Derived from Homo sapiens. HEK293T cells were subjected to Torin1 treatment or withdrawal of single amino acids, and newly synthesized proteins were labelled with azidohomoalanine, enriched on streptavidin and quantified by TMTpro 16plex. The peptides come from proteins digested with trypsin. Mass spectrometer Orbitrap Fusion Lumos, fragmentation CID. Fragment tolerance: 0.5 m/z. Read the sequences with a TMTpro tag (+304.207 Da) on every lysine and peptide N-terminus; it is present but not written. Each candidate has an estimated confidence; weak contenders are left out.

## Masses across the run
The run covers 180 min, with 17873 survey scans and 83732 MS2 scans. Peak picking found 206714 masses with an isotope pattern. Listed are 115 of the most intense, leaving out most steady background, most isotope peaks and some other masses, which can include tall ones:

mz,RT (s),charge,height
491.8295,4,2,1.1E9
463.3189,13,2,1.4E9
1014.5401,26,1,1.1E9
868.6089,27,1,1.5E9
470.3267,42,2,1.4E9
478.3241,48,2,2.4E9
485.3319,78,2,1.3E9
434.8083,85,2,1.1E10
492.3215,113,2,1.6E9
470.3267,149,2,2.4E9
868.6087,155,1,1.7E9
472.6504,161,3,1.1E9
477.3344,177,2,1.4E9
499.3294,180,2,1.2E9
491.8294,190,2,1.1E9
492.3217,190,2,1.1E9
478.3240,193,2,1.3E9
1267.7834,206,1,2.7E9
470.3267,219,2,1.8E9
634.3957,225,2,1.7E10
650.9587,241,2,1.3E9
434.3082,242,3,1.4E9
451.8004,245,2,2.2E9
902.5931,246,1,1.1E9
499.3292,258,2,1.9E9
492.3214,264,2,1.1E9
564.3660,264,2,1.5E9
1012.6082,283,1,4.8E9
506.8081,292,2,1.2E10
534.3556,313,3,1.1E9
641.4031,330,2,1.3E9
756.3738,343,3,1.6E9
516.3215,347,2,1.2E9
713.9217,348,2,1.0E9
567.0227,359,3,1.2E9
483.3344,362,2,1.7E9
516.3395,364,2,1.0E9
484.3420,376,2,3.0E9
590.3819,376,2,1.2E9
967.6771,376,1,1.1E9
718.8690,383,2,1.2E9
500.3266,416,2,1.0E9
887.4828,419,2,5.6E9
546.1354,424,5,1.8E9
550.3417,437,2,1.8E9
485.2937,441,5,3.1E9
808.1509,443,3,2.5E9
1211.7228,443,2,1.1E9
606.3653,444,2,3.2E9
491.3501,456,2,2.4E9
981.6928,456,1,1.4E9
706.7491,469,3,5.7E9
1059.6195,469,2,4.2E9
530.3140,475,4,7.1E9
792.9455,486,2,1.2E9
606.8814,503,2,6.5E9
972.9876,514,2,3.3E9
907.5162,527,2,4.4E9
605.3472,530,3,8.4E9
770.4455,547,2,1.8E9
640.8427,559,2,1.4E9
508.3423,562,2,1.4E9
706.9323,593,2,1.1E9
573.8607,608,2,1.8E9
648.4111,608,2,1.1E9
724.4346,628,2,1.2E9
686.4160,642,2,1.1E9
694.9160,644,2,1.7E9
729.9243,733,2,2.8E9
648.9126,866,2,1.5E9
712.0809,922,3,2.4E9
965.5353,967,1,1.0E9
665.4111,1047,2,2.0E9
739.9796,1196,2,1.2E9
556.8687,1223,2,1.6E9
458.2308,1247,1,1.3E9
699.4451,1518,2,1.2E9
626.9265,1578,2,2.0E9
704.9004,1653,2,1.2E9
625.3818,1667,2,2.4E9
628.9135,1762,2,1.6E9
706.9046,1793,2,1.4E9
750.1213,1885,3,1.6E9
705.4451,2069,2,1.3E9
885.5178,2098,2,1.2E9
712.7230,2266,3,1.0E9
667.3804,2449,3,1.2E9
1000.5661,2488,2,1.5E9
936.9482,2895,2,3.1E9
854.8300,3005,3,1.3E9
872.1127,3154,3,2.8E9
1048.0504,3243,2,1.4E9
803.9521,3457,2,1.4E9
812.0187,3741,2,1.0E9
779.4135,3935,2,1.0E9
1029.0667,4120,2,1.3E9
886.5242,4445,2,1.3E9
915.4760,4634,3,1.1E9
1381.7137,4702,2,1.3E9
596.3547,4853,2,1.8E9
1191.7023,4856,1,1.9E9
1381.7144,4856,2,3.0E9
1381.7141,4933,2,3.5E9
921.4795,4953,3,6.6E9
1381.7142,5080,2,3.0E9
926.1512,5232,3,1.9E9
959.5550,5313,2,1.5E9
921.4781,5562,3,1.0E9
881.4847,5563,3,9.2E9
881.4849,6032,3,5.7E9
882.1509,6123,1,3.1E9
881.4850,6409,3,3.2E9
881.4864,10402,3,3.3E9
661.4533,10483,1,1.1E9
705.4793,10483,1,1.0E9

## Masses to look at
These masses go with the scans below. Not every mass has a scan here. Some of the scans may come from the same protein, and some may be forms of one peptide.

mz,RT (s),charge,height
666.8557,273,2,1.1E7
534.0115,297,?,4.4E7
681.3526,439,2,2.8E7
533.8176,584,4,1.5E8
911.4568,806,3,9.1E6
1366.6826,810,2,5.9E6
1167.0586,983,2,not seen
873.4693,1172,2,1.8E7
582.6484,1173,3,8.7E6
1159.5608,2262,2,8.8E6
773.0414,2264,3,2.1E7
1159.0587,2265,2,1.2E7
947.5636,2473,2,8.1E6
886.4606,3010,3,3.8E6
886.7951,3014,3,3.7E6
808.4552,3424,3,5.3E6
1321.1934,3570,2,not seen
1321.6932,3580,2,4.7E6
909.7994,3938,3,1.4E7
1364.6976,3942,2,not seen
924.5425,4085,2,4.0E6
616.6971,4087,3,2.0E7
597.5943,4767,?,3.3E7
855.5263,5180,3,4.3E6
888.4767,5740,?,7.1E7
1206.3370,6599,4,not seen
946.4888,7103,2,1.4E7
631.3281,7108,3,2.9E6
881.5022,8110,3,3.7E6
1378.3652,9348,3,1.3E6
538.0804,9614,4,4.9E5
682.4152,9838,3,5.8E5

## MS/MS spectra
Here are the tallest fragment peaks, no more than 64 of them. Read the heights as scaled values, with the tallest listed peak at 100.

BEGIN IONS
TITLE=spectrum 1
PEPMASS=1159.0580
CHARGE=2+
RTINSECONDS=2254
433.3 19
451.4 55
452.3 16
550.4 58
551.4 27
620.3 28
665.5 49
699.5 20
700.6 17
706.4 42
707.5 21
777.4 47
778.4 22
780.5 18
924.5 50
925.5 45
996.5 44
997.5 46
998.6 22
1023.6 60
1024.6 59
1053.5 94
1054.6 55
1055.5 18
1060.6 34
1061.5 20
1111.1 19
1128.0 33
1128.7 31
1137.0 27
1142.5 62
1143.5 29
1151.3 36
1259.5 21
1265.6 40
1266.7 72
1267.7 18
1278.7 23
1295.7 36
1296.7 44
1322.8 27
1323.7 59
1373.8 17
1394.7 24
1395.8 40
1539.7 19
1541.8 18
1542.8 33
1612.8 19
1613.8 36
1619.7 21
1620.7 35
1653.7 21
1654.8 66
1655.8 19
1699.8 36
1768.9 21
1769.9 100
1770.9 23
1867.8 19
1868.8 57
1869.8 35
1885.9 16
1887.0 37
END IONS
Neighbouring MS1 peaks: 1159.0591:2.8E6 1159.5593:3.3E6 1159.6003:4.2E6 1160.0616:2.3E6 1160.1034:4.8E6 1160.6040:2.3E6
Annotation: 451.4 [y1+ +K] | 699.5 [y3+ +FT] | 620.3 [b3+ +EAD] | 996.5 [b7+] | 433.3 [y1-H2O+] | 452.3 [y1+ isotope]
Candidate peptides:
1) EADSSSDYVNMDFTK, probability 0.90

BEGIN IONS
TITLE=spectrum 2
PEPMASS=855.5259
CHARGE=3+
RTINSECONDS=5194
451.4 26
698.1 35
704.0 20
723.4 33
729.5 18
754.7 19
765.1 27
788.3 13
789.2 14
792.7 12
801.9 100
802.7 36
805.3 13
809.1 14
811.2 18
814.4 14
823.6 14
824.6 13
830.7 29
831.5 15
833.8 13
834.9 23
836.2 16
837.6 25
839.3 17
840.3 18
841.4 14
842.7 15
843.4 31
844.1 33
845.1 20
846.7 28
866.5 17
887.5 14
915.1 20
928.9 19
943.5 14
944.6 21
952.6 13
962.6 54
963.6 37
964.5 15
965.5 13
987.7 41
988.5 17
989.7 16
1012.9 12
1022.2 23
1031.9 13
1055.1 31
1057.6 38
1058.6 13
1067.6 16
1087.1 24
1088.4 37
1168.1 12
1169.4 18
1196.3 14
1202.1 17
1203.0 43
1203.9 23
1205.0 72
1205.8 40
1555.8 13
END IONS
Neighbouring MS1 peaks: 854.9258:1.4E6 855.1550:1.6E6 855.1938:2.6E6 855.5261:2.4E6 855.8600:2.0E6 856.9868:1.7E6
Annotation: 451.4 [y1+ +K] | 962.6 [y6+] | 698.1 [y7++ +K] | 754.7 [y8++ +I] | 811.2 [y9++ +L] | 944.6 [b5+] | 801.9 [b8++ +LIK] | 915.1 [b10++ +PE] | 1022.2 [b12++ +TL] | 814.4 [b4-NH3+] | 1057.6 [b6+ or b13++] | 963.6 [y6+ isotope]
Candidate peptides:
1) TYFN[Deamidated]ILIKPETLAK, probability 0.80

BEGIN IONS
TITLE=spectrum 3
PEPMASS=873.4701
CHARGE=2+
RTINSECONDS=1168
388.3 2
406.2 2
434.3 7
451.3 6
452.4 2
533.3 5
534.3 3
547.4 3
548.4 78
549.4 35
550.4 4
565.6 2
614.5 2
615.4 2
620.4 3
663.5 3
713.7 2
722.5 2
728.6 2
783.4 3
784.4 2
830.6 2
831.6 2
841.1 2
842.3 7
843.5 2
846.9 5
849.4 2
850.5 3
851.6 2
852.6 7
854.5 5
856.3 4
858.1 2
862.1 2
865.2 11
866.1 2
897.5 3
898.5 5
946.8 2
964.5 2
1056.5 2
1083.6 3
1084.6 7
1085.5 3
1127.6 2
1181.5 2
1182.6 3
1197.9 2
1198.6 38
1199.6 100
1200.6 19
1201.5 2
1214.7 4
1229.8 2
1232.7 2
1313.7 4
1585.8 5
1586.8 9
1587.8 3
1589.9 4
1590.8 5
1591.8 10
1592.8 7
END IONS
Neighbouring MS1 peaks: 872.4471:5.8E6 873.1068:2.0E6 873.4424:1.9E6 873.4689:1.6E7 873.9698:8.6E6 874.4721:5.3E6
Annotation: 451.3 [y1+ +K] | 548.4 [y2+ +P] | 663.5 [y3+ +D] | 533.3 [b2+ +EV] | 620.4 [b3+ +S] | 783.4 [b4+ +Y] | 897.5 [b5+ +N] | 1083.6 [b6+ +W] | 1198.6 [b7+ +D] | 831.6 [y4-H2O+] | 1181.5 [b7-NH3+] | 406.2 [a1+] | 452.4 [y1+ isotope] | 549.4 [y2+ isotope] | 784.4 [b4+ isotope]
Candidate peptides:
1) EVSYNWDPK, probability 0.99

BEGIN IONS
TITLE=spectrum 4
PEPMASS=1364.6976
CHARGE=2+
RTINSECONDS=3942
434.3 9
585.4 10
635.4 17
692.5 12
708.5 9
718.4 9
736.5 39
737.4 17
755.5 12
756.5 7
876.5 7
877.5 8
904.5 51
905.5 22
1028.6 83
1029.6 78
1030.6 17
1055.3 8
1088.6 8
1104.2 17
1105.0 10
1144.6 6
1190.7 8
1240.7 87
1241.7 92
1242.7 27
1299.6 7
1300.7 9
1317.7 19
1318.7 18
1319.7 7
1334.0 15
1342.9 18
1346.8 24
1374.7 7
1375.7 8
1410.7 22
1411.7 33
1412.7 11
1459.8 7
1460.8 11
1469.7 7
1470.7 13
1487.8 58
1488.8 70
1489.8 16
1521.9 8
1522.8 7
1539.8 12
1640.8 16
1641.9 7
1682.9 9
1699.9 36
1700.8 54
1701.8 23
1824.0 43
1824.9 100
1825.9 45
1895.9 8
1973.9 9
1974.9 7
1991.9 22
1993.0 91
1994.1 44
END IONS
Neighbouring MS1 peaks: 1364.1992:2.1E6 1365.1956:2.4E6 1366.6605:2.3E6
Annotation: 585.4 [y5+] | 755.5 [y7+ +GI] | 1028.6 [y9+ +SW] | 1240.7 [y11+ +PD] | 1410.7 [y13+ +GL] | 1824.0 [y17+] | 1991.9 [y19+ +PA] | 1104.2 [y21++ +NT] | 434.3 [b1+ +E] | 635.4 [b3+ +SN] | 736.5 [b4+ +T] | 904.5 [b6+ +PA] | 1088.6 [b8+ +PS] | 1317.7 [b10+ +TQ] | 1374.7 [b11+ +G] | 1487.8 [b12+ +L] | 1699.9 [b14+ +PD] | 1521.9 [y14-NH3+] | 718.4 [b4-H2O+] | 1299.6 [b10-H2O+] | 1300.7 [b10-NH3+] | 1469.7 [b12-H2O+] | 1470.7 [b12-NH3+] | 1682.9 [b14-NH3+] | 708.5 [a4+] | 876.5 [a6+] | 1459.8 [a12+] | 737.4 [b4+ isotope] | 756.5 [y7+ isotope] | 905.5 [b6+ isotope] | 1318.7 [b10+ isotope] | 1375.7 [b11+ isotope] | 1522.8 [y14-NH3+ isotope]
Candidate peptides:
1) ESNTPAPSTQGLPDSWGIIAEPR with an M+1 precursor, probability 0.60
2) ESNTPAPSTQ[Deamidated]GLPDSWGIIAEPR, probability 0.15

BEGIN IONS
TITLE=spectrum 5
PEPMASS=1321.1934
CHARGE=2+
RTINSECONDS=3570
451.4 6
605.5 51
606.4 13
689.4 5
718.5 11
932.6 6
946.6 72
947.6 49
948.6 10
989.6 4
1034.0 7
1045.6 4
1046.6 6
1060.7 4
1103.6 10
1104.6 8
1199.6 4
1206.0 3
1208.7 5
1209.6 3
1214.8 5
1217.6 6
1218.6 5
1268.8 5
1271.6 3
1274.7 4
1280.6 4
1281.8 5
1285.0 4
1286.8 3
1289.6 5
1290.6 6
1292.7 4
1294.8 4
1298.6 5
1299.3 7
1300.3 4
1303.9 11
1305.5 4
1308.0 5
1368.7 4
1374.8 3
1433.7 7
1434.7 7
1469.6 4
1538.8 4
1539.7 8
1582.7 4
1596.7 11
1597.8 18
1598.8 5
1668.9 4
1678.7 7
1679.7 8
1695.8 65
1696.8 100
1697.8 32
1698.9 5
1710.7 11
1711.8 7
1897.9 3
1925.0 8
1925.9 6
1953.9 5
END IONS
Annotation: 605.5 [y3+ +PGK] | 718.5 [y4+ +L] | 946.6 [y6+ +PM] | 1045.6 [y7+ +V] | 1208.7 [y8+ +Y] | 1538.8 [y11+ +NSE] | 689.4 [b4+] | 1103.6 [b8+] | 1217.6 [b9+ +N] | 1433.7 [b11+ +SE] | 1596.7 [b12+ +Y] | 1695.8 [b13+ +V] | 1199.6 [b9-H2O+] | 1286.8 [b10-H2O+] | 1678.7 [b13-NH3+] | 606.4 [y3+ isotope] | 947.6 [y6+ isotope] | 1104.6 [b8+ isotope] | 1209.6 [y8+ isotope] | 1218.6 [b9+ isotope] | 1434.7 [b11+ isotope] | 1679.7 [b13-NH3+ isotope]
Candidate peptides:
1) SSPLGQNDNSEYVPMLPGK, probability 0.99

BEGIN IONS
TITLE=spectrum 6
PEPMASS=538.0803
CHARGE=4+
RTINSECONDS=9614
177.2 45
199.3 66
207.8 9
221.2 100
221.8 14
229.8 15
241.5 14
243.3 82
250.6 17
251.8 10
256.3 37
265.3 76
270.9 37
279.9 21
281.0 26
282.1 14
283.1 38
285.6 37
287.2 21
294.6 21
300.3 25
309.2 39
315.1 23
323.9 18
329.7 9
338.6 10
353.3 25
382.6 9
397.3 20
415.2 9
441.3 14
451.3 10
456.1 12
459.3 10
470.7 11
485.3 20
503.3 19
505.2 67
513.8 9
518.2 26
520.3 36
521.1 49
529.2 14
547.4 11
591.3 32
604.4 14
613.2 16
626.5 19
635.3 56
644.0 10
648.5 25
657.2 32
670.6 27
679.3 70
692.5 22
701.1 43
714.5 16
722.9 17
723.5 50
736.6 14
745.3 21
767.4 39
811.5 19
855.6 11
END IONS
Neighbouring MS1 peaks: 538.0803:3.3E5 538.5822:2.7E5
Annotation: 451.3 [y1+ +K] | 679.3 [y3+ +DI] | 604.4 [y8++] | 767.4 [y11++ +VLL] | 635.3 [b9++] | 692.5 [b10++ +D] | 811.5 [b5-H2O+] | 547.4 [y7++ or y2-NH3+]
Candidate peptides:
1) QLAVLLNVLDSDIK, probability 0.90

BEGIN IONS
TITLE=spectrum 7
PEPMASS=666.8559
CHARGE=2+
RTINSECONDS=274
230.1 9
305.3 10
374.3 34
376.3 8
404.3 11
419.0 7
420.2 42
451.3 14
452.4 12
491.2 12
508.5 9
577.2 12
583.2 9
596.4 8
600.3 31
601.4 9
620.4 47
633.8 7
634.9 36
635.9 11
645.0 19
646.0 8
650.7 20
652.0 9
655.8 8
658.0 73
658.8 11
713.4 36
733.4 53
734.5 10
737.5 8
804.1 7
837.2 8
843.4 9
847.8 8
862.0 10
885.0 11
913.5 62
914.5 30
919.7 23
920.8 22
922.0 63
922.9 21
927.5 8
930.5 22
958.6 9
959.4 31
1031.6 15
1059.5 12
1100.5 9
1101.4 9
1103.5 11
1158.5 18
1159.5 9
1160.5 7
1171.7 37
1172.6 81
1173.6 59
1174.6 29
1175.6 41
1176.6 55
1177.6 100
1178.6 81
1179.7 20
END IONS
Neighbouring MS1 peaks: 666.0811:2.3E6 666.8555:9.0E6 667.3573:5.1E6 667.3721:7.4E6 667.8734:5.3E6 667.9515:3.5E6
Annotation: 374.3 [y4+] | 600.3 [y6+ +PE] | 713.4 [y7+ +I] | 913.5 [y9+ +AE] | 420.2 [b1+ +D] | 491.2 [b2+ +A] | 620.4 [b3+ +E] | 733.4 [b4+ +I] | 959.4 [b6+ +PE] | 1158.5 [b9+ +GAA] | 658.0 [parent-H2O++] | 601.4 [y6+ isotope] | 734.5 [b4+ isotope] | 914.5 [y9+ isotope] | 1159.5 [b9+ isotope]
Candidate peptides:
1) DAEIPEGAAR, probability 0.99

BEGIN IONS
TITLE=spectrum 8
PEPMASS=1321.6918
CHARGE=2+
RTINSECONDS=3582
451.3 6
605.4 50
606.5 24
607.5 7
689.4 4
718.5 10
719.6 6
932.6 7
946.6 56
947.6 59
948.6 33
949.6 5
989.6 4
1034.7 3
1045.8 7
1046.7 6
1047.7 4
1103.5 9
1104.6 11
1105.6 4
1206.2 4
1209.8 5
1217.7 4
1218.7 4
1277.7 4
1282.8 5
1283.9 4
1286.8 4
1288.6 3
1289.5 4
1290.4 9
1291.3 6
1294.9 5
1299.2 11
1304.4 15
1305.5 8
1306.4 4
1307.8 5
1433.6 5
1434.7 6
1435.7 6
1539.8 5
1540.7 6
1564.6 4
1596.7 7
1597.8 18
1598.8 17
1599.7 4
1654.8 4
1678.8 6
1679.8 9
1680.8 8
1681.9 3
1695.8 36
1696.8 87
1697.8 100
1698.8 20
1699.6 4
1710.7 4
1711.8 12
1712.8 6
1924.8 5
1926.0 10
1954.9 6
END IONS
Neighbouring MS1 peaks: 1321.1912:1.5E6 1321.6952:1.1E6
Relative to scan 5, the neutral mass is about 1.00 Da heavier. Shared peaks include scan 5's b4+, b8+, y3+, y4+, y6+ and y7+.
Annotation: 605.4 [y3+ +PGK] | 718.5 [y4+ +L] | 946.6 [y6+ +PM] | 1045.8 [y7+ +V] | 1539.8 [y11+] | 1654.8 [y12+ +D] | 689.4 [b4+] | 1103.5 [b8+] | 1218.7 [b9+ +N[Deamidated]] | 1434.7 [b11+ +SE] | 1597.8 [b12+ +Y] | 1696.8 [b13+ +V] | 1924.8 [b15+ +PM] | 1288.6 [b10-NH3+] | 1678.8 [b13-H2O+] | 1679.8 [b13-NH3+] | 1277.7 [a10+] | 606.5 [y3+ isotope] | 1435.7 [b11+ isotope] | 1598.8 [b12+ isotope] | 1680.8 [b13-NH3+ isotope] | 1697.8 [b13+ isotope]
Candidate peptides:
1) SSPLGQNDN[Deamidated]SEYVPMLPGK, probability 0.55
2) SSPLGQN[Deamidated]DNSEYVPMLPGK, probability 0.10
3) SSPLGQ[Deamidated]NDNSEYVPMLPGK, probability 0.05

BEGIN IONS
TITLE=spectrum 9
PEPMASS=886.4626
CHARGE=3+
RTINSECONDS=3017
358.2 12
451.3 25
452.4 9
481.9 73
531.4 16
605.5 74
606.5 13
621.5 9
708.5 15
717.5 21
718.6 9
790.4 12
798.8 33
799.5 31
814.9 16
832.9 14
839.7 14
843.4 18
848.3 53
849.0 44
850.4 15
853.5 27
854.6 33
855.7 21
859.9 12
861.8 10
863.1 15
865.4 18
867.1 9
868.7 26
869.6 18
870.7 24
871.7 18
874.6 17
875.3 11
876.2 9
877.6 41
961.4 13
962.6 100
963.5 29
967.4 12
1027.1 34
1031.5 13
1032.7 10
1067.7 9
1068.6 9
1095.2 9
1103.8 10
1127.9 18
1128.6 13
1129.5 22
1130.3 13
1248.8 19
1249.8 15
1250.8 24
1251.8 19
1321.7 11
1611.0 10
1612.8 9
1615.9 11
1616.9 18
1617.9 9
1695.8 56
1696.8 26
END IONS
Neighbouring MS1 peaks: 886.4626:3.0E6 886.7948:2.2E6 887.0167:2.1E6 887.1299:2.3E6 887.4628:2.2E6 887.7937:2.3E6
Compared with scan 5, this peptide measures about 15.99 Da heavier. Recurring here: that scan's b13+ and y3+. Shifted by that mass: that scan's y6+ to 962.6.
Annotation: 451.3 [y1+ +K] | 605.5 [y3+ +PG] | 962.6 [y6+ +PM[Oxidation]L] | 481.9 [y6++] | 531.4 [y7++ +V] | 874.6 [b6+] | 717.5 [b11++] | 798.8 [b12++ +Y] | 1695.8 [b13+ +V] | 848.3 [b13++] | 1027.1 [b16++ +PM[Oxidation]L] | 708.5 [b11-H2O++] | 1095.2 [b18-H2O++] | 452.4 [y1+ isotope] | 606.5 [y3+ isotope] | 963.5 [y6+ isotope] | 1696.8 [b13+ isotope]
Candidate peptides:
1) SSPLGQNDNSEYVPM[Oxidation]LPGK, probability 0.90

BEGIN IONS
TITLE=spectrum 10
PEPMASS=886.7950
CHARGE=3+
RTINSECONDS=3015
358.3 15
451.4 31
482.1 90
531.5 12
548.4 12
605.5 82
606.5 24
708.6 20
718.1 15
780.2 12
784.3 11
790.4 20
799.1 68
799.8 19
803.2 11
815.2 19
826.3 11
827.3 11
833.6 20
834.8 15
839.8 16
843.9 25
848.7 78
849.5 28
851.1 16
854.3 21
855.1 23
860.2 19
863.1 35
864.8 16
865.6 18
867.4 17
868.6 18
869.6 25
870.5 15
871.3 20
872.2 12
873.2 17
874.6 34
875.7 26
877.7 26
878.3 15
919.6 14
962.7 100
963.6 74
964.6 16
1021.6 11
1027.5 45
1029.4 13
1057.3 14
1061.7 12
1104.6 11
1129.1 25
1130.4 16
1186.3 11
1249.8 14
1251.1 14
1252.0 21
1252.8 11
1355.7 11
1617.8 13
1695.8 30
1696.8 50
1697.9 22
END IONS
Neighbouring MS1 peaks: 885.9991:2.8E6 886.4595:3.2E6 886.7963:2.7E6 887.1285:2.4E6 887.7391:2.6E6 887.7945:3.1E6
Annotation: 451.4 [y1+ +K] | 605.5 [y3+ +PG] | 865.6 [y5+ +M[Oxidation]L] | 962.7 [y6+ +P] | 482.1 [y6++] | 1061.7 [y7+ +V] | 531.5 [y7++] | 874.6 [b6+] | 1104.6 [b8+ +N[Deamidated]D] | 718.1 [b11++ +NSE] | 799.1 [b12++ +Y] | 1696.8 [b13+ +V] | 848.7 [b13++] | 1027.5 [b16++ +PM[Oxidation]L] | 790.4 [b12-H2O++] | 548.4 [a3+] | 606.5 [y3+ isotope] | 963.6 [y6+ isotope] | 1697.9 [b13+ isotope]
Candidate peptides:
1) SSPLGQN[Deamidated]DNSEYVPM[Oxidation]LPGK, probability 0.35
2) SSPLGQNDN[Deamidated]SEYVPM[Oxidation]LPGK, probability 0.30
3) SSPLGQ[Deamidated]NDNSEYVPM[Oxidation]LPGK, probability 0.20

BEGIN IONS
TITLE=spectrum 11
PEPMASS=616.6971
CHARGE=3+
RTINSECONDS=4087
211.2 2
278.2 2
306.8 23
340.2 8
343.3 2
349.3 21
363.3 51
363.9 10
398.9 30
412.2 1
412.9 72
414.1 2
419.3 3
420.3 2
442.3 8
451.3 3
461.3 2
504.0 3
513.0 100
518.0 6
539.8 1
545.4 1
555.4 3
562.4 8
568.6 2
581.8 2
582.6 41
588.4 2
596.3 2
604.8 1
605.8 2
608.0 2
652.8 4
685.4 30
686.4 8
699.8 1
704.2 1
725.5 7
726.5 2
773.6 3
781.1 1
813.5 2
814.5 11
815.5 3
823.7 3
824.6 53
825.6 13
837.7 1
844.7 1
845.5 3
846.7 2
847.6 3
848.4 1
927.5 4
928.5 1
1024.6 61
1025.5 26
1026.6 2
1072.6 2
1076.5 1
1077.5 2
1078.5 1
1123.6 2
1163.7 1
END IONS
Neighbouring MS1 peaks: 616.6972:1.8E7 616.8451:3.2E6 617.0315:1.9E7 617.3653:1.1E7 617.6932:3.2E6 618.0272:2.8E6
Annotation: 685.4 [y6+] | 814.5 [y7+ +E] | 927.5 [y8+ +L] | 1024.6 [y9+ +P] | 513.0 [y9++] | 1123.6 [y10+ +V] | 562.4 [y10++] | 442.3 [b1+ +H] | 555.4 [b2+ +L] | 278.2 [b2++] | 306.8 [b3++ +G] | 725.5 [b4+ +L] | 363.3 [b4++] | 824.6 [b5+ +V] | 412.9 [b5++] | 518.0 [b7++ +PL] | 1163.7 [b8+ +E] | 582.6 [b8++] | 398.9 [y7-H2O++] | 504.0 [y9-H2O++] | 686.4 [y6+ isotope] | 726.5 [b4+ isotope] | 815.5 [y7+ isotope] | 825.6 [b5+ isotope] | 928.5 [y8+ isotope] | 1025.5 [y9+ isotope]
Candidate peptides:
1) HLGLVPLEPGGWLR, probability 0.99

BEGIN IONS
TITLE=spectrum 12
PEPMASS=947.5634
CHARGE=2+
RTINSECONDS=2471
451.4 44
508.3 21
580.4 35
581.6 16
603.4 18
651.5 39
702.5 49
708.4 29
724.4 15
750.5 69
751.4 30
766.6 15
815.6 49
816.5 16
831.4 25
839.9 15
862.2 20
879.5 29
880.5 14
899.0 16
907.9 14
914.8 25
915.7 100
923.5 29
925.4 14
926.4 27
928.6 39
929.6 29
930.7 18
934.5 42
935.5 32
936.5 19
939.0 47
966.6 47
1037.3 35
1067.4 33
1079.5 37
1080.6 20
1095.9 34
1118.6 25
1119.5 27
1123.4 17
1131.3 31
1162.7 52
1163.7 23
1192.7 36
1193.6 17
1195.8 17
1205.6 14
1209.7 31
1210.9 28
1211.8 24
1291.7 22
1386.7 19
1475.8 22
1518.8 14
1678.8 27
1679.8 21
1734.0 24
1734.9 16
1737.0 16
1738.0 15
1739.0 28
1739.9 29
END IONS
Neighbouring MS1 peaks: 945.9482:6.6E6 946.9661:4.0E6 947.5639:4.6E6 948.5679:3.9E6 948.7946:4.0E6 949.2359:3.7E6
Annotation: 451.4 [y1+ +K] | 508.3 [y2+ +G] | 879.5 [y6+] | 966.6 [y7+ +S] | 1079.5 [y8+ +L] | 1192.7 [y9+ +L] | 1291.7 [y10+ +V] | 1518.8 [y12+ +NL] | 603.4 [b3+ +ANL] | 702.5 [b4+ +V] | 815.6 [b5+ +L] | 928.6 [b6+ +L] | 1386.7 [b11+] | 939.0 [parent-H2O++] | 816.5 [b5+ isotope] | 880.5 [y6+ isotope] | 929.6 [b6+ isotope] | 1080.6 [y8+ isotope] | 1193.6 [y9+ isotope]
Candidate peptides:
1) ANLVLLSGANEGK, probability 0.99

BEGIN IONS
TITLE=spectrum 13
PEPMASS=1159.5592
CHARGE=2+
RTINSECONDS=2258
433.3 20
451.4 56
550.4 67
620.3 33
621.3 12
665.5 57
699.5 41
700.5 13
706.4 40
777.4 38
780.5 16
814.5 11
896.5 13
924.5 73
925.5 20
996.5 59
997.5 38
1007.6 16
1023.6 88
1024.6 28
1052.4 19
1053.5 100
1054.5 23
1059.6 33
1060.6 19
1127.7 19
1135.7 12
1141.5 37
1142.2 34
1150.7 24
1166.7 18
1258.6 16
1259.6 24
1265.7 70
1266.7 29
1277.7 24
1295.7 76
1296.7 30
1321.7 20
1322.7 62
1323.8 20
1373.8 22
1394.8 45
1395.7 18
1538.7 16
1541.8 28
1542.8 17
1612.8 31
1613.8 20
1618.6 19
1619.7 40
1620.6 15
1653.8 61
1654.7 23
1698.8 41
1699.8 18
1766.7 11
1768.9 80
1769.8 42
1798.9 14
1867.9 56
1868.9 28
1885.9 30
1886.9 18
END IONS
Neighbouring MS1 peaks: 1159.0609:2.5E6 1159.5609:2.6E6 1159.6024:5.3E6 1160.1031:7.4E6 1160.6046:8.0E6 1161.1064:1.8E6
Relative to scan 1, the neutral mass is about 1.00 Da heavier. The peaks in common include scan 1's b3+, b7+, y1+ and y3+.
Annotation: 451.4 [y1+ +K] | 699.5 [y3+ +FT] | 814.5 [y4+ +D] | 1060.6 [y6+ +N[Deamidated]M] | 1322.7 [y8+ +YV] | 1698.8 [y12+] | 620.3 [b3+ +EAD] | 996.5 [b7+] | 1258.6 [b9+ +YV] | 1373.8 [b10+ +N[Deamidated]] | 1619.7 [b12+ +MD] | 1766.7 [b13+ +F] | 1867.9 [b14+ +T] | 433.3 [y1-H2O+] | 1141.5 [b8-H2O+] | 1150.7 [parent-H2O++] | 621.3 [b3+ isotope] | 700.5 [y3+ isotope] | 997.5 [b7+ isotope] | 1323.8 [y8+ isotope] | 1620.6 [b12+ isotope] | 1699.8 [y12+ isotope] | 1868.9 [b14+ isotope]
Candidate peptides:
1) EADSSSDYVN[Deamidated]MDFTK, probability 0.75

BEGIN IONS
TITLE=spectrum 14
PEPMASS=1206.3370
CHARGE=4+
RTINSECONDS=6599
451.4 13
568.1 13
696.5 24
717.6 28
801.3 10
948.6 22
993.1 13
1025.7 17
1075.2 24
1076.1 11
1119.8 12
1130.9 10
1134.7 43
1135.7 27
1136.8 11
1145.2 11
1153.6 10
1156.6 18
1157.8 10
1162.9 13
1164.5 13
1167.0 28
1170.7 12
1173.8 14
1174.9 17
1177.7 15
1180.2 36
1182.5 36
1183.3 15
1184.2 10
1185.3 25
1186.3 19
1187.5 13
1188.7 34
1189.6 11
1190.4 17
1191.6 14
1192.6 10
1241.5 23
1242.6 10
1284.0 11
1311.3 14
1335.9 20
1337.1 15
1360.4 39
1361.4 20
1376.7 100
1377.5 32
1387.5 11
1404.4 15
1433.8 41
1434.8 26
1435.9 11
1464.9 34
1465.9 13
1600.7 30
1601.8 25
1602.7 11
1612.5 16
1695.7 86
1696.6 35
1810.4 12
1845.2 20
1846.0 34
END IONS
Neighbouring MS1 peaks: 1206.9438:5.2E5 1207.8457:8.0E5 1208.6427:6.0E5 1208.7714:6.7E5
Annotation: 451.4 [y1+ +K] | 696.5 [y4+ +SAS] | 1134.7 [y8+] | 568.1 [y8++] | 1433.8 [y11+ +PMA] | 717.6 [y11++] | 1075.2 [y28+++] | 1241.5 [b8+] | 1600.7 [b11+ +PYV] | 1119.8 [b17++] | 1360.4 [b22++] | 1695.7 [b28++] | 1845.2 [b31++ +PMA] | 1188.7 [y9-NH3+ or y31-H2O+++] | 1135.7 [y8+ isotope] | 1242.6 [b8+ isotope] | 1434.8 [y11+ isotope] | 1601.8 [b11+ isotope]
Candidate peptides:
1) AFDEDEDDPYVPMRPGVATPLVSSSDYMPMAPQNVSASK, probability 0.90

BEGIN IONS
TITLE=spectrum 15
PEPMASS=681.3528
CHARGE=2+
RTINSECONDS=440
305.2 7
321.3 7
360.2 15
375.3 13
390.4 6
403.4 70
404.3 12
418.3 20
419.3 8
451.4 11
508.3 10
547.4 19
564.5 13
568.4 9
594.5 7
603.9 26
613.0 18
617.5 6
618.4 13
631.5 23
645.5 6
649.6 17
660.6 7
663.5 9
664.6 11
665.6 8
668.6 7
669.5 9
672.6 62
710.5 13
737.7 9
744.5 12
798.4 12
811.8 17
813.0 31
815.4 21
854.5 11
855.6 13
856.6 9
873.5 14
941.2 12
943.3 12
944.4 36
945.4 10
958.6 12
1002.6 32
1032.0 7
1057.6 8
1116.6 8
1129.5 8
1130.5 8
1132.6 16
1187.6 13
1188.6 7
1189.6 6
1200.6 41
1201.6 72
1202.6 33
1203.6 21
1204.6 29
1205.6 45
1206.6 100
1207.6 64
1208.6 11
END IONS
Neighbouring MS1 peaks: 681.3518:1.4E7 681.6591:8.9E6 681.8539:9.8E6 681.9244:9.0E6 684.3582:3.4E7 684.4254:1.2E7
Annotation: 360.2 [y3+ +NAR] | 815.4 [y6+ +YYE] | 944.4 [y7+ +E] | 418.3 [b1+ +L] | 547.4 [b2+ +E] | 710.5 [b3+ +Y] | 873.5 [b4+ +Y] | 1002.6 [b5+ +E] | 1116.6 [b6+ +N] | 1187.6 [b7+ +A] | 855.6 [b4-H2O+] | 390.4 [a1+] | 672.6 [parent-H2O++] | 419.3 [b1+ isotope] | 856.6 [b4-H2O+ isotope] | 945.4 [y7+ isotope] | 1188.6 [b7+ isotope]
Candidate peptides:
1) LEYYENAR, probability 0.99

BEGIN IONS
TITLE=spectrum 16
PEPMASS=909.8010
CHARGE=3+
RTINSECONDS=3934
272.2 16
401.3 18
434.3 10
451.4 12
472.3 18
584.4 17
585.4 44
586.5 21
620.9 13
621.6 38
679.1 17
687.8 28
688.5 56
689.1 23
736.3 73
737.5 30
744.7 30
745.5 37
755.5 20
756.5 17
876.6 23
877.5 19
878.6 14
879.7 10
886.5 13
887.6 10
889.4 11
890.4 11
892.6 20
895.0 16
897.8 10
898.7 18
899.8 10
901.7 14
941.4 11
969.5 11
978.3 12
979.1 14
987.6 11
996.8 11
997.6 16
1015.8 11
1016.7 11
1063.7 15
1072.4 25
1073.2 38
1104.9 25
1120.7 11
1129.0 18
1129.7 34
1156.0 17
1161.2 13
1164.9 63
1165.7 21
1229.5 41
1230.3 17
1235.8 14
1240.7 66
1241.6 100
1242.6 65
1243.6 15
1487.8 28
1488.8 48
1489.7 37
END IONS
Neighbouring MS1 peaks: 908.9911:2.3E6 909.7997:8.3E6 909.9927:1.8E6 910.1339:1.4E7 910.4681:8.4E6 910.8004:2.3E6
Annotation: 272.2 [y2+ +PR] | 401.3 [y3+ +E] | 472.3 [y4+ +A] | 585.4 [y5+ +I] | 755.5 [y7+ +GI] | 1240.7 [y11+] | 620.9 [y11++] | 996.8 [y19++] | 434.3 [b1+ +E] | 736.3 [b4+ +SNT] | 687.8 [b11++] | 1487.8 [b12+ +L] | 744.7 [b12++] | 1015.8 [b17++] | 886.5 [b6-H2O+] | 679.1 [b11-H2O++] | 586.5 [y5+ isotope]
Candidate peptides:
1) ESNTPAPSTQGLPDSWGIIAEPR, probability 0.90

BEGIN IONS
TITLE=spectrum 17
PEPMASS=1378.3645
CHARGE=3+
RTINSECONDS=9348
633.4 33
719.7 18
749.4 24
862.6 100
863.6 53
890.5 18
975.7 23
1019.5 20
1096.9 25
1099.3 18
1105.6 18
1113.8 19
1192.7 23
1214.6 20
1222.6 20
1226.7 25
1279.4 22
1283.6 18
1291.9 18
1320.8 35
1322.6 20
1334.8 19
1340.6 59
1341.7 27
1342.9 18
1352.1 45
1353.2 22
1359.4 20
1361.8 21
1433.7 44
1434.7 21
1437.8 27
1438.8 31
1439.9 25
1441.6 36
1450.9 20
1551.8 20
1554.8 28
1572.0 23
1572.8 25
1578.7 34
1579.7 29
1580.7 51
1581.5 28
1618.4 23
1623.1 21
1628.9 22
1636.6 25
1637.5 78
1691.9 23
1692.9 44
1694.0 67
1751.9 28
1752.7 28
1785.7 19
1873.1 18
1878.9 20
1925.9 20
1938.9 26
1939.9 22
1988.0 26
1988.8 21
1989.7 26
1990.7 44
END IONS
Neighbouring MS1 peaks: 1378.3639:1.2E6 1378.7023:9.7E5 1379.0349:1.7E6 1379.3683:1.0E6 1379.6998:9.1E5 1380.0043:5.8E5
Annotation: 975.7 [y6+] | 1340.6 [y9+ +DLH] | 1437.8 [y10+ +P] | 719.7 [y10++] | 1551.8 [y11+ +N] | 1572.0 [y24++] | 1692.9 [y26++ +IE] | 749.4 [b4+] | 1105.6 [b7+ +IEN] | 1192.7 [b8+ +S] | 1578.7 [b11+ +WAE] | 1691.9 [b12+ +L] | 1291.9 [b19++] | 1361.8 [b9-NH3+] | 862.6 [y5+ or b5+] | 1636.6 [y25++ or b25++] | 1341.7 [y9+ isotope]
Candidate peptides:
1) SIEDIENSWAELWNSNFELNPDLHLPAENK, probability 0.90

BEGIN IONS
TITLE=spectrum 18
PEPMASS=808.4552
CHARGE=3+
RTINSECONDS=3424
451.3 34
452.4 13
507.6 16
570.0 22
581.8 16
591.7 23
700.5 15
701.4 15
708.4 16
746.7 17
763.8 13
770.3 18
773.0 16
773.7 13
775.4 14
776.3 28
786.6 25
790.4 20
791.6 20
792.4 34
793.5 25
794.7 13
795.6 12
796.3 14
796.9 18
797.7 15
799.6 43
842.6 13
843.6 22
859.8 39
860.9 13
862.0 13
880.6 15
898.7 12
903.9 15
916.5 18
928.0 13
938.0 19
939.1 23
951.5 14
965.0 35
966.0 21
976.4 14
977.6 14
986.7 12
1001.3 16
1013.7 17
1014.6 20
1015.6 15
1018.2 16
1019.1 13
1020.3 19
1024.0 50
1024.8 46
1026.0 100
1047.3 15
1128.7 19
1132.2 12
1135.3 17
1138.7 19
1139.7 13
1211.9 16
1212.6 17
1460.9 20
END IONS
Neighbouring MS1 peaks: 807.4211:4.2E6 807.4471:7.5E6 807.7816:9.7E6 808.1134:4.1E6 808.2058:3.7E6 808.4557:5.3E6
Annotation: 451.3 [y1+ +K] | 792.4 [y14++] | 770.3 [b5+] | 1013.7 [b8+ +ATA] | 452.4 [y1+ isotope]
Candidate peptides:
1) AEPPAATASAASATGVFPAK, probability 0.45

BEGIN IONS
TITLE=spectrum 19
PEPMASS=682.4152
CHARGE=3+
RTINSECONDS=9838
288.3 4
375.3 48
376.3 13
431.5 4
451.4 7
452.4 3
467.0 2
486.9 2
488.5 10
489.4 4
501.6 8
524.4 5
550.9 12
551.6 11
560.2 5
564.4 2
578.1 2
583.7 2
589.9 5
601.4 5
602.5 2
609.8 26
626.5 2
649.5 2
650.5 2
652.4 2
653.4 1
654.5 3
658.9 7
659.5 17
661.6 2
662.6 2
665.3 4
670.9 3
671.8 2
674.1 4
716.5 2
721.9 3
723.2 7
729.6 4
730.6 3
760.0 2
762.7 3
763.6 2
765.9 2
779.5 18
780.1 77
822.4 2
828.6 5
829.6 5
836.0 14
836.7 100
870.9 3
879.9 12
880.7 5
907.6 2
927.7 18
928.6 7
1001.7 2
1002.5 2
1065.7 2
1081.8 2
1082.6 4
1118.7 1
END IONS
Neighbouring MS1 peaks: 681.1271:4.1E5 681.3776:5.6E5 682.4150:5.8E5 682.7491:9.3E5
Annotation: 288.3 [y2+ +IR] | 375.3 [y3+ +S] | 488.5 [y4+ +L] | 601.4 [y5+ +L] | 729.6 [y6+ +Q] | 828.6 [y7+ +V] | 927.7 [y8+ +V] | 1118.7 [b8+] | 609.8 [b9++ +V] | 658.9 [b10++ +V] | 723.2 [b11++ +Q] | 779.5 [b12++ +L] | 836.0 [b13++ +L] | 879.9 [b14++ +S] | 550.9 [b8-H2O++] | 376.3 [y3+ isotope] | 489.4 [y4+ isotope] | 602.5 [y5+ isotope] | 928.6 [y8+ isotope]
Candidate peptides:
1) LNTEVASVVVQLLSIR, probability 0.90

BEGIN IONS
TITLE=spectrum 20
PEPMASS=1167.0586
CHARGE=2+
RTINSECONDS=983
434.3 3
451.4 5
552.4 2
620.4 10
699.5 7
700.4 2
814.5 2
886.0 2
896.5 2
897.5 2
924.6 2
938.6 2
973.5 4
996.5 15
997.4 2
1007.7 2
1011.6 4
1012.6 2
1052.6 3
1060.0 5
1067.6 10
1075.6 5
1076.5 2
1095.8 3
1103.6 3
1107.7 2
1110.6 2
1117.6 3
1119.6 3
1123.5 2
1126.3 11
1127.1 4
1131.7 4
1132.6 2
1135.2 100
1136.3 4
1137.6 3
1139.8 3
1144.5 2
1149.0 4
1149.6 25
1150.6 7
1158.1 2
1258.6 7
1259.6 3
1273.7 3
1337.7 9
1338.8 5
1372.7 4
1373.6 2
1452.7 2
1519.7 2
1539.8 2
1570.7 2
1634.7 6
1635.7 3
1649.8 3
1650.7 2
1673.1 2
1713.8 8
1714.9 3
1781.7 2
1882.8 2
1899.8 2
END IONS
Against scan 1, the neutral mass is about 16.00 Da heavier. The peaks in common include that scan's b3+, b7+, y1+ and y3+.
Annotation: 451.4 [y1+ +K] | 552.4 [y2+ +T] | 699.5 [y3+ +F] | 814.5 [y4+ +D] | 1075.6 [y6+ +NM[Oxidation]] | 1337.7 [y8+ +YV] | 1452.7 [y9+ +D] | 1713.8 [y12+ +SSS] | 620.4 [b3+ +EAD] | 996.5 [b7+] | 1258.6 [b9+ +YV] | 1372.7 [b10+ +N] | 1519.7 [b11+ +M[Oxidation]] | 1634.7 [b12+ +D] | 1781.7 [b13+ +F] | 1882.8 [b14+ +T] | 1158.1 [parent-H2O++] | 700.4 [y3+ isotope] | 997.4 [b7+ isotope] | 1076.5 [y6+ isotope] | 1259.6 [b9+ isotope] | 1338.8 [y8+ isotope] | 1373.6 [b10+ isotope] | 1635.7 [b12+ isotope] | 1714.9 [y12+ isotope]
Candidate peptides:
1) EADSSSDYVNM[Oxidation]DFTK, probability 0.99

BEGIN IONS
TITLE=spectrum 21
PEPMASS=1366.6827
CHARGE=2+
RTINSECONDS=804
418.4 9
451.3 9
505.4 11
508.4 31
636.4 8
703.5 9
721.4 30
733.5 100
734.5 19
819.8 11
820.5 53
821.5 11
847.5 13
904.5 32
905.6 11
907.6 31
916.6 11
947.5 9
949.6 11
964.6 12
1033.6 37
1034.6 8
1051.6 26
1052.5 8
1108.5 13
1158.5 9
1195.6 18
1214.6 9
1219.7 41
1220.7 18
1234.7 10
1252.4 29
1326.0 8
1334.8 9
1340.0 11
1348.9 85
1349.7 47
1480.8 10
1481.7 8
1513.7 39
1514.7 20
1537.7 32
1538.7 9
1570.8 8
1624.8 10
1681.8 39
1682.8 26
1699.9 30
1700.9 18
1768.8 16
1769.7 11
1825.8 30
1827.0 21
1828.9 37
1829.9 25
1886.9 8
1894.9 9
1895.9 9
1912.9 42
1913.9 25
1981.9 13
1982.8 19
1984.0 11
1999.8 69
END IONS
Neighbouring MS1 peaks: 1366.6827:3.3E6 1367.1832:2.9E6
Annotation: 451.3 [y1+ +K] | 508.4 [y2+ +G] | 636.4 [y3+ +Q] | 733.5 [y4+ +P] | 847.5 [y5+ +N] | 904.5 [y6+ +G] | 1033.6 [y7+ +E] | 1219.7 [y9+ +GE] | 1480.8 [y11+ +NF] | 1537.7 [y12+ +G] | 1624.8 [y13+ +S] | 1681.8 [y14+ +G] | 1768.8 [y15+ +S] | 1825.8 [y16+ +G] | 1912.9 [y17+ +S] | 418.4 [b1+ +L] | 505.4 [b2+ +S] | 721.4 [b4+ +SE] | 820.5 [b5+ +V] | 907.6 [b6+ +S] | 964.6 [b7+ +G] | 1051.6 [b8+ +S] | 1108.5 [b9+ +G] | 1195.6 [b10+ +S] | 1513.7 [b13+ +GNF] | 1570.8 [b14+ +G] | 1699.9 [b15+ +E] | 1828.9 [b16+ +E] | 1999.8 [b18+ +GN] | 1894.9 [y17-H2O+] | 703.5 [b4-H2O+] | 1234.7 [b11-H2O+] | 1981.9 [b18-H2O+] | 1982.8 [b18-NH3+] | 734.5 [y4+ isotope] | 821.5 [b5+ isotope] | 905.6 [y6+ isotope] | 1034.6 [y7+ isotope] | 1052.5 [b8+ isotope] | 1220.7 [y9+ isotope] | 1481.7 [y11+ isotope] | 1514.7 [b13+ isotope] | 1538.7 [y12+ isotope] | 1700.9 [b15+ isotope] | 1769.7 [y15+ isotope] | 1827.0 [y16+ isotope] | 1829.9 [b16+ isotope] | 1913.9 [y17+ isotope] | 1984.0 [b18-NH3+ isotope]
Candidate peptides:
1) LSSEVSGSGSGNFGEEGNPQGK, probability 0.99

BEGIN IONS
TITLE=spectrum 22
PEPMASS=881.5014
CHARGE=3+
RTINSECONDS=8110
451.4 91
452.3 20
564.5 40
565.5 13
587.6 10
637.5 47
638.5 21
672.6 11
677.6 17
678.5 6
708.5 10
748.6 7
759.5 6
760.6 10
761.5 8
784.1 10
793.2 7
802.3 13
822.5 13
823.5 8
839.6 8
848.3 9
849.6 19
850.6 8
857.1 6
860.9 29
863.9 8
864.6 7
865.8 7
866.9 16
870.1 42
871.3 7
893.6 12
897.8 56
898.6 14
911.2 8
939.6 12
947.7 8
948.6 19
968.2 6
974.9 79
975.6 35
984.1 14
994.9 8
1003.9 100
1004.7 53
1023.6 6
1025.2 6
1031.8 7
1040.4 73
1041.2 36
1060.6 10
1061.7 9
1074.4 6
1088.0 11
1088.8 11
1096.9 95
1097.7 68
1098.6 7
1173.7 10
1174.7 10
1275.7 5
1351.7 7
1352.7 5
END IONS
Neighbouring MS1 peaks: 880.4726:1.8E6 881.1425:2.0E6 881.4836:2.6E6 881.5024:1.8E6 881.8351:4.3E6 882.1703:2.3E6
Annotation: 451.4 [y1+ +K] | 564.5 [y2+ +I] | 677.6 [y3+ +L] | 748.6 [y4+ +A] | 849.6 [y5+ +T] | 948.6 [y6+ +V] | 1351.7 [b9+] | 784.1 [b11++ +NT] | 848.3 [b12++ +Q] | 897.8 [b13++ +V] | 1040.4 [b16++ +TAL] | 1096.9 [b17++ +I] | 452.3 [y1+ isotope] | 565.5 [y2+ isotope] | 678.5 [y3+ isotope] | 850.6 [y5+ isotope] | 1352.7 [b9+ isotope]
Candidate peptides:
1) IENLTEEAFNTQVTALIK, probability 0.90

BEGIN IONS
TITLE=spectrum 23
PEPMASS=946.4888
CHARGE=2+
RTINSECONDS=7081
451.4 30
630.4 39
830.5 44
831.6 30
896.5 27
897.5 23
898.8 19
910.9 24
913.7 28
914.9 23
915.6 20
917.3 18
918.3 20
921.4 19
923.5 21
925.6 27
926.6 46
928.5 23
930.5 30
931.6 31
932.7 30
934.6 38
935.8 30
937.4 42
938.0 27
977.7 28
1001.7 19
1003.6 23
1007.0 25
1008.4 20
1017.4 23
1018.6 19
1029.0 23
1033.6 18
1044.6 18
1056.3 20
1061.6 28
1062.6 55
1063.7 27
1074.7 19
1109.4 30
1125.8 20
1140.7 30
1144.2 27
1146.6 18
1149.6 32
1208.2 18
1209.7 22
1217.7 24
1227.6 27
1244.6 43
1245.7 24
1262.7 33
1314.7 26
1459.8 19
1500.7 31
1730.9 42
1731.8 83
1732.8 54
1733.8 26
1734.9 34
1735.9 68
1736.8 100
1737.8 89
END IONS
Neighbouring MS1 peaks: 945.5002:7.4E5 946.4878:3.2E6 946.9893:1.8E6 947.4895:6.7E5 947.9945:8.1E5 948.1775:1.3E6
Annotation: 630.4 [y5+] | 830.5 [y7+ +SL] | 977.7 [y8+ +F] | 1140.7 [y9+ +Y] | 1227.6 [y10+ +S] | 1314.7 [y11+ +S] | 1500.7 [y12+ +W] | 915.6 [b5+] | 1062.6 [b6+ +F] | 1149.6 [b7+ +S] | 1262.7 [b8+ +L] | 1209.7 [y10-H2O+] | 1044.6 [b6-H2O+] | 1244.6 [b8-H2O+] | 937.4 [parent-H2O++] | 831.6 [y7+ isotope] | 1063.7 [b6+ isotope] | 1245.7 [b8-H2O+ isotope]
Candidate peptides:
1) SWSSYFSLPNPFR, probability 0.99

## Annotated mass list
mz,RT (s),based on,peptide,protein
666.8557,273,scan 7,DAEIPEGAAR,IRS4
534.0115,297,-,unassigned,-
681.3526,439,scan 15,LEYYENAR,IRS4
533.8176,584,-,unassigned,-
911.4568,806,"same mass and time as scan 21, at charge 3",LSSEVSGSGSGNFGEEGNPQGK,IRS4
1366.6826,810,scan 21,LSSEVSGSGSGNFGEEGNPQGK,IRS4
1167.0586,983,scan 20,EADSSSDYVNM[Oxidation]DFTK,IRS4
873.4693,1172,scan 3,EVSYNWDPK,IRS4
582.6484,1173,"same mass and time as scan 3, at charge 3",EVSYNWDPK,IRS4
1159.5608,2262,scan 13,EADSSSDYVN[Deamidated]MDFTK (uncertain),"IRS4, if the peptide is right"
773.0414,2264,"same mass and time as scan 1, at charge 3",EADSSSDYVNMDFTK,IRS4
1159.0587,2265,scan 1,EADSSSDYVNMDFTK,IRS4
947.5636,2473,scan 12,ANLVLLSGANEGK,NRDC
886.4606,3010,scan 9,SSPLGQNDNSEYVPM[Oxidation]LPGK,IRS4
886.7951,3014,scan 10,SSPLGQN[Deamidated]DNSEYVPM[Oxidation]LPGK (site uncertain),IRS4
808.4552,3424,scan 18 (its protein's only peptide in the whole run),AEPPAATASAASATGVFPAK (only a guess),"CTF1, if the peptide is right (rests on one peptide)"
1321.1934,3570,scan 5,SSPLGQNDNSEYVPMLPGK,IRS4
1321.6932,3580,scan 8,SSPLGQNDN[Deamidated]SEYVPMLPGK (uncertain),"IRS4, if the peptide is right"
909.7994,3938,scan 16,ESNTPAPSTQGLPDSWGIIAEPR,IRS4
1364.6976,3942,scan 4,ESNTPAPSTQGLPDSWGIIAEPR with an M+1 precursor (uncertain),"IRS4, if the peptide is right"
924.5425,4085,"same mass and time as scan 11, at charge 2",HLGLVPLEPGGWLR,IRS4
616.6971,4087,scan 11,HLGLVPLEPGGWLR,IRS4
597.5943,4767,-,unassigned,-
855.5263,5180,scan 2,TYFN[Deamidated]ILIKPETLAK (uncertain),"NRDC, if the peptide is right"
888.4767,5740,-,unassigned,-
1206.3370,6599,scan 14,AFDEDEDDPYVPMRPGVATPLVSSSDYMPMAPQNVSASK,IRS4
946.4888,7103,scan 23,SWSSYFSLPNPFR,IRS4
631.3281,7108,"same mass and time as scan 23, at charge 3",SWSSYFSLPNPFR,IRS4
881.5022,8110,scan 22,IENLTEEAFNTQVTALIK,NRDC
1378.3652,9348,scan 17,SIEDIENSWAELWNSNFELNPDLHLPAENK,NRDC
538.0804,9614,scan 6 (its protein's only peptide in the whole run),QLAVLLNVLDSDIK,KIAA0319 (rests on one peptide)
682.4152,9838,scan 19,LNTEVASVVVQLLSIR,IRS4

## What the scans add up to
- Scans 1, 3, 5, 7, 9, 10, 11, 14, 15, 16, 19, 20, 21 and 23: 11 peptides of Insulin receptor substrate 4 (IRS4, O14654). These scans cover residues 109-116, 268-283, 360-373, 456-477, 675-684, 691-729, 804-835, 844-852, 914-928 and 930-952 of its 1257 residues. Scans 4, 8 and 13 may belong here too.
- Scans 12, 17 and 22: 3 peptides of Nardilysin (NRDC, O43847). These scans cover residues 607-619, 632-661 and 1006-1023 of its 1151 residues. Scan 2 may belong here too.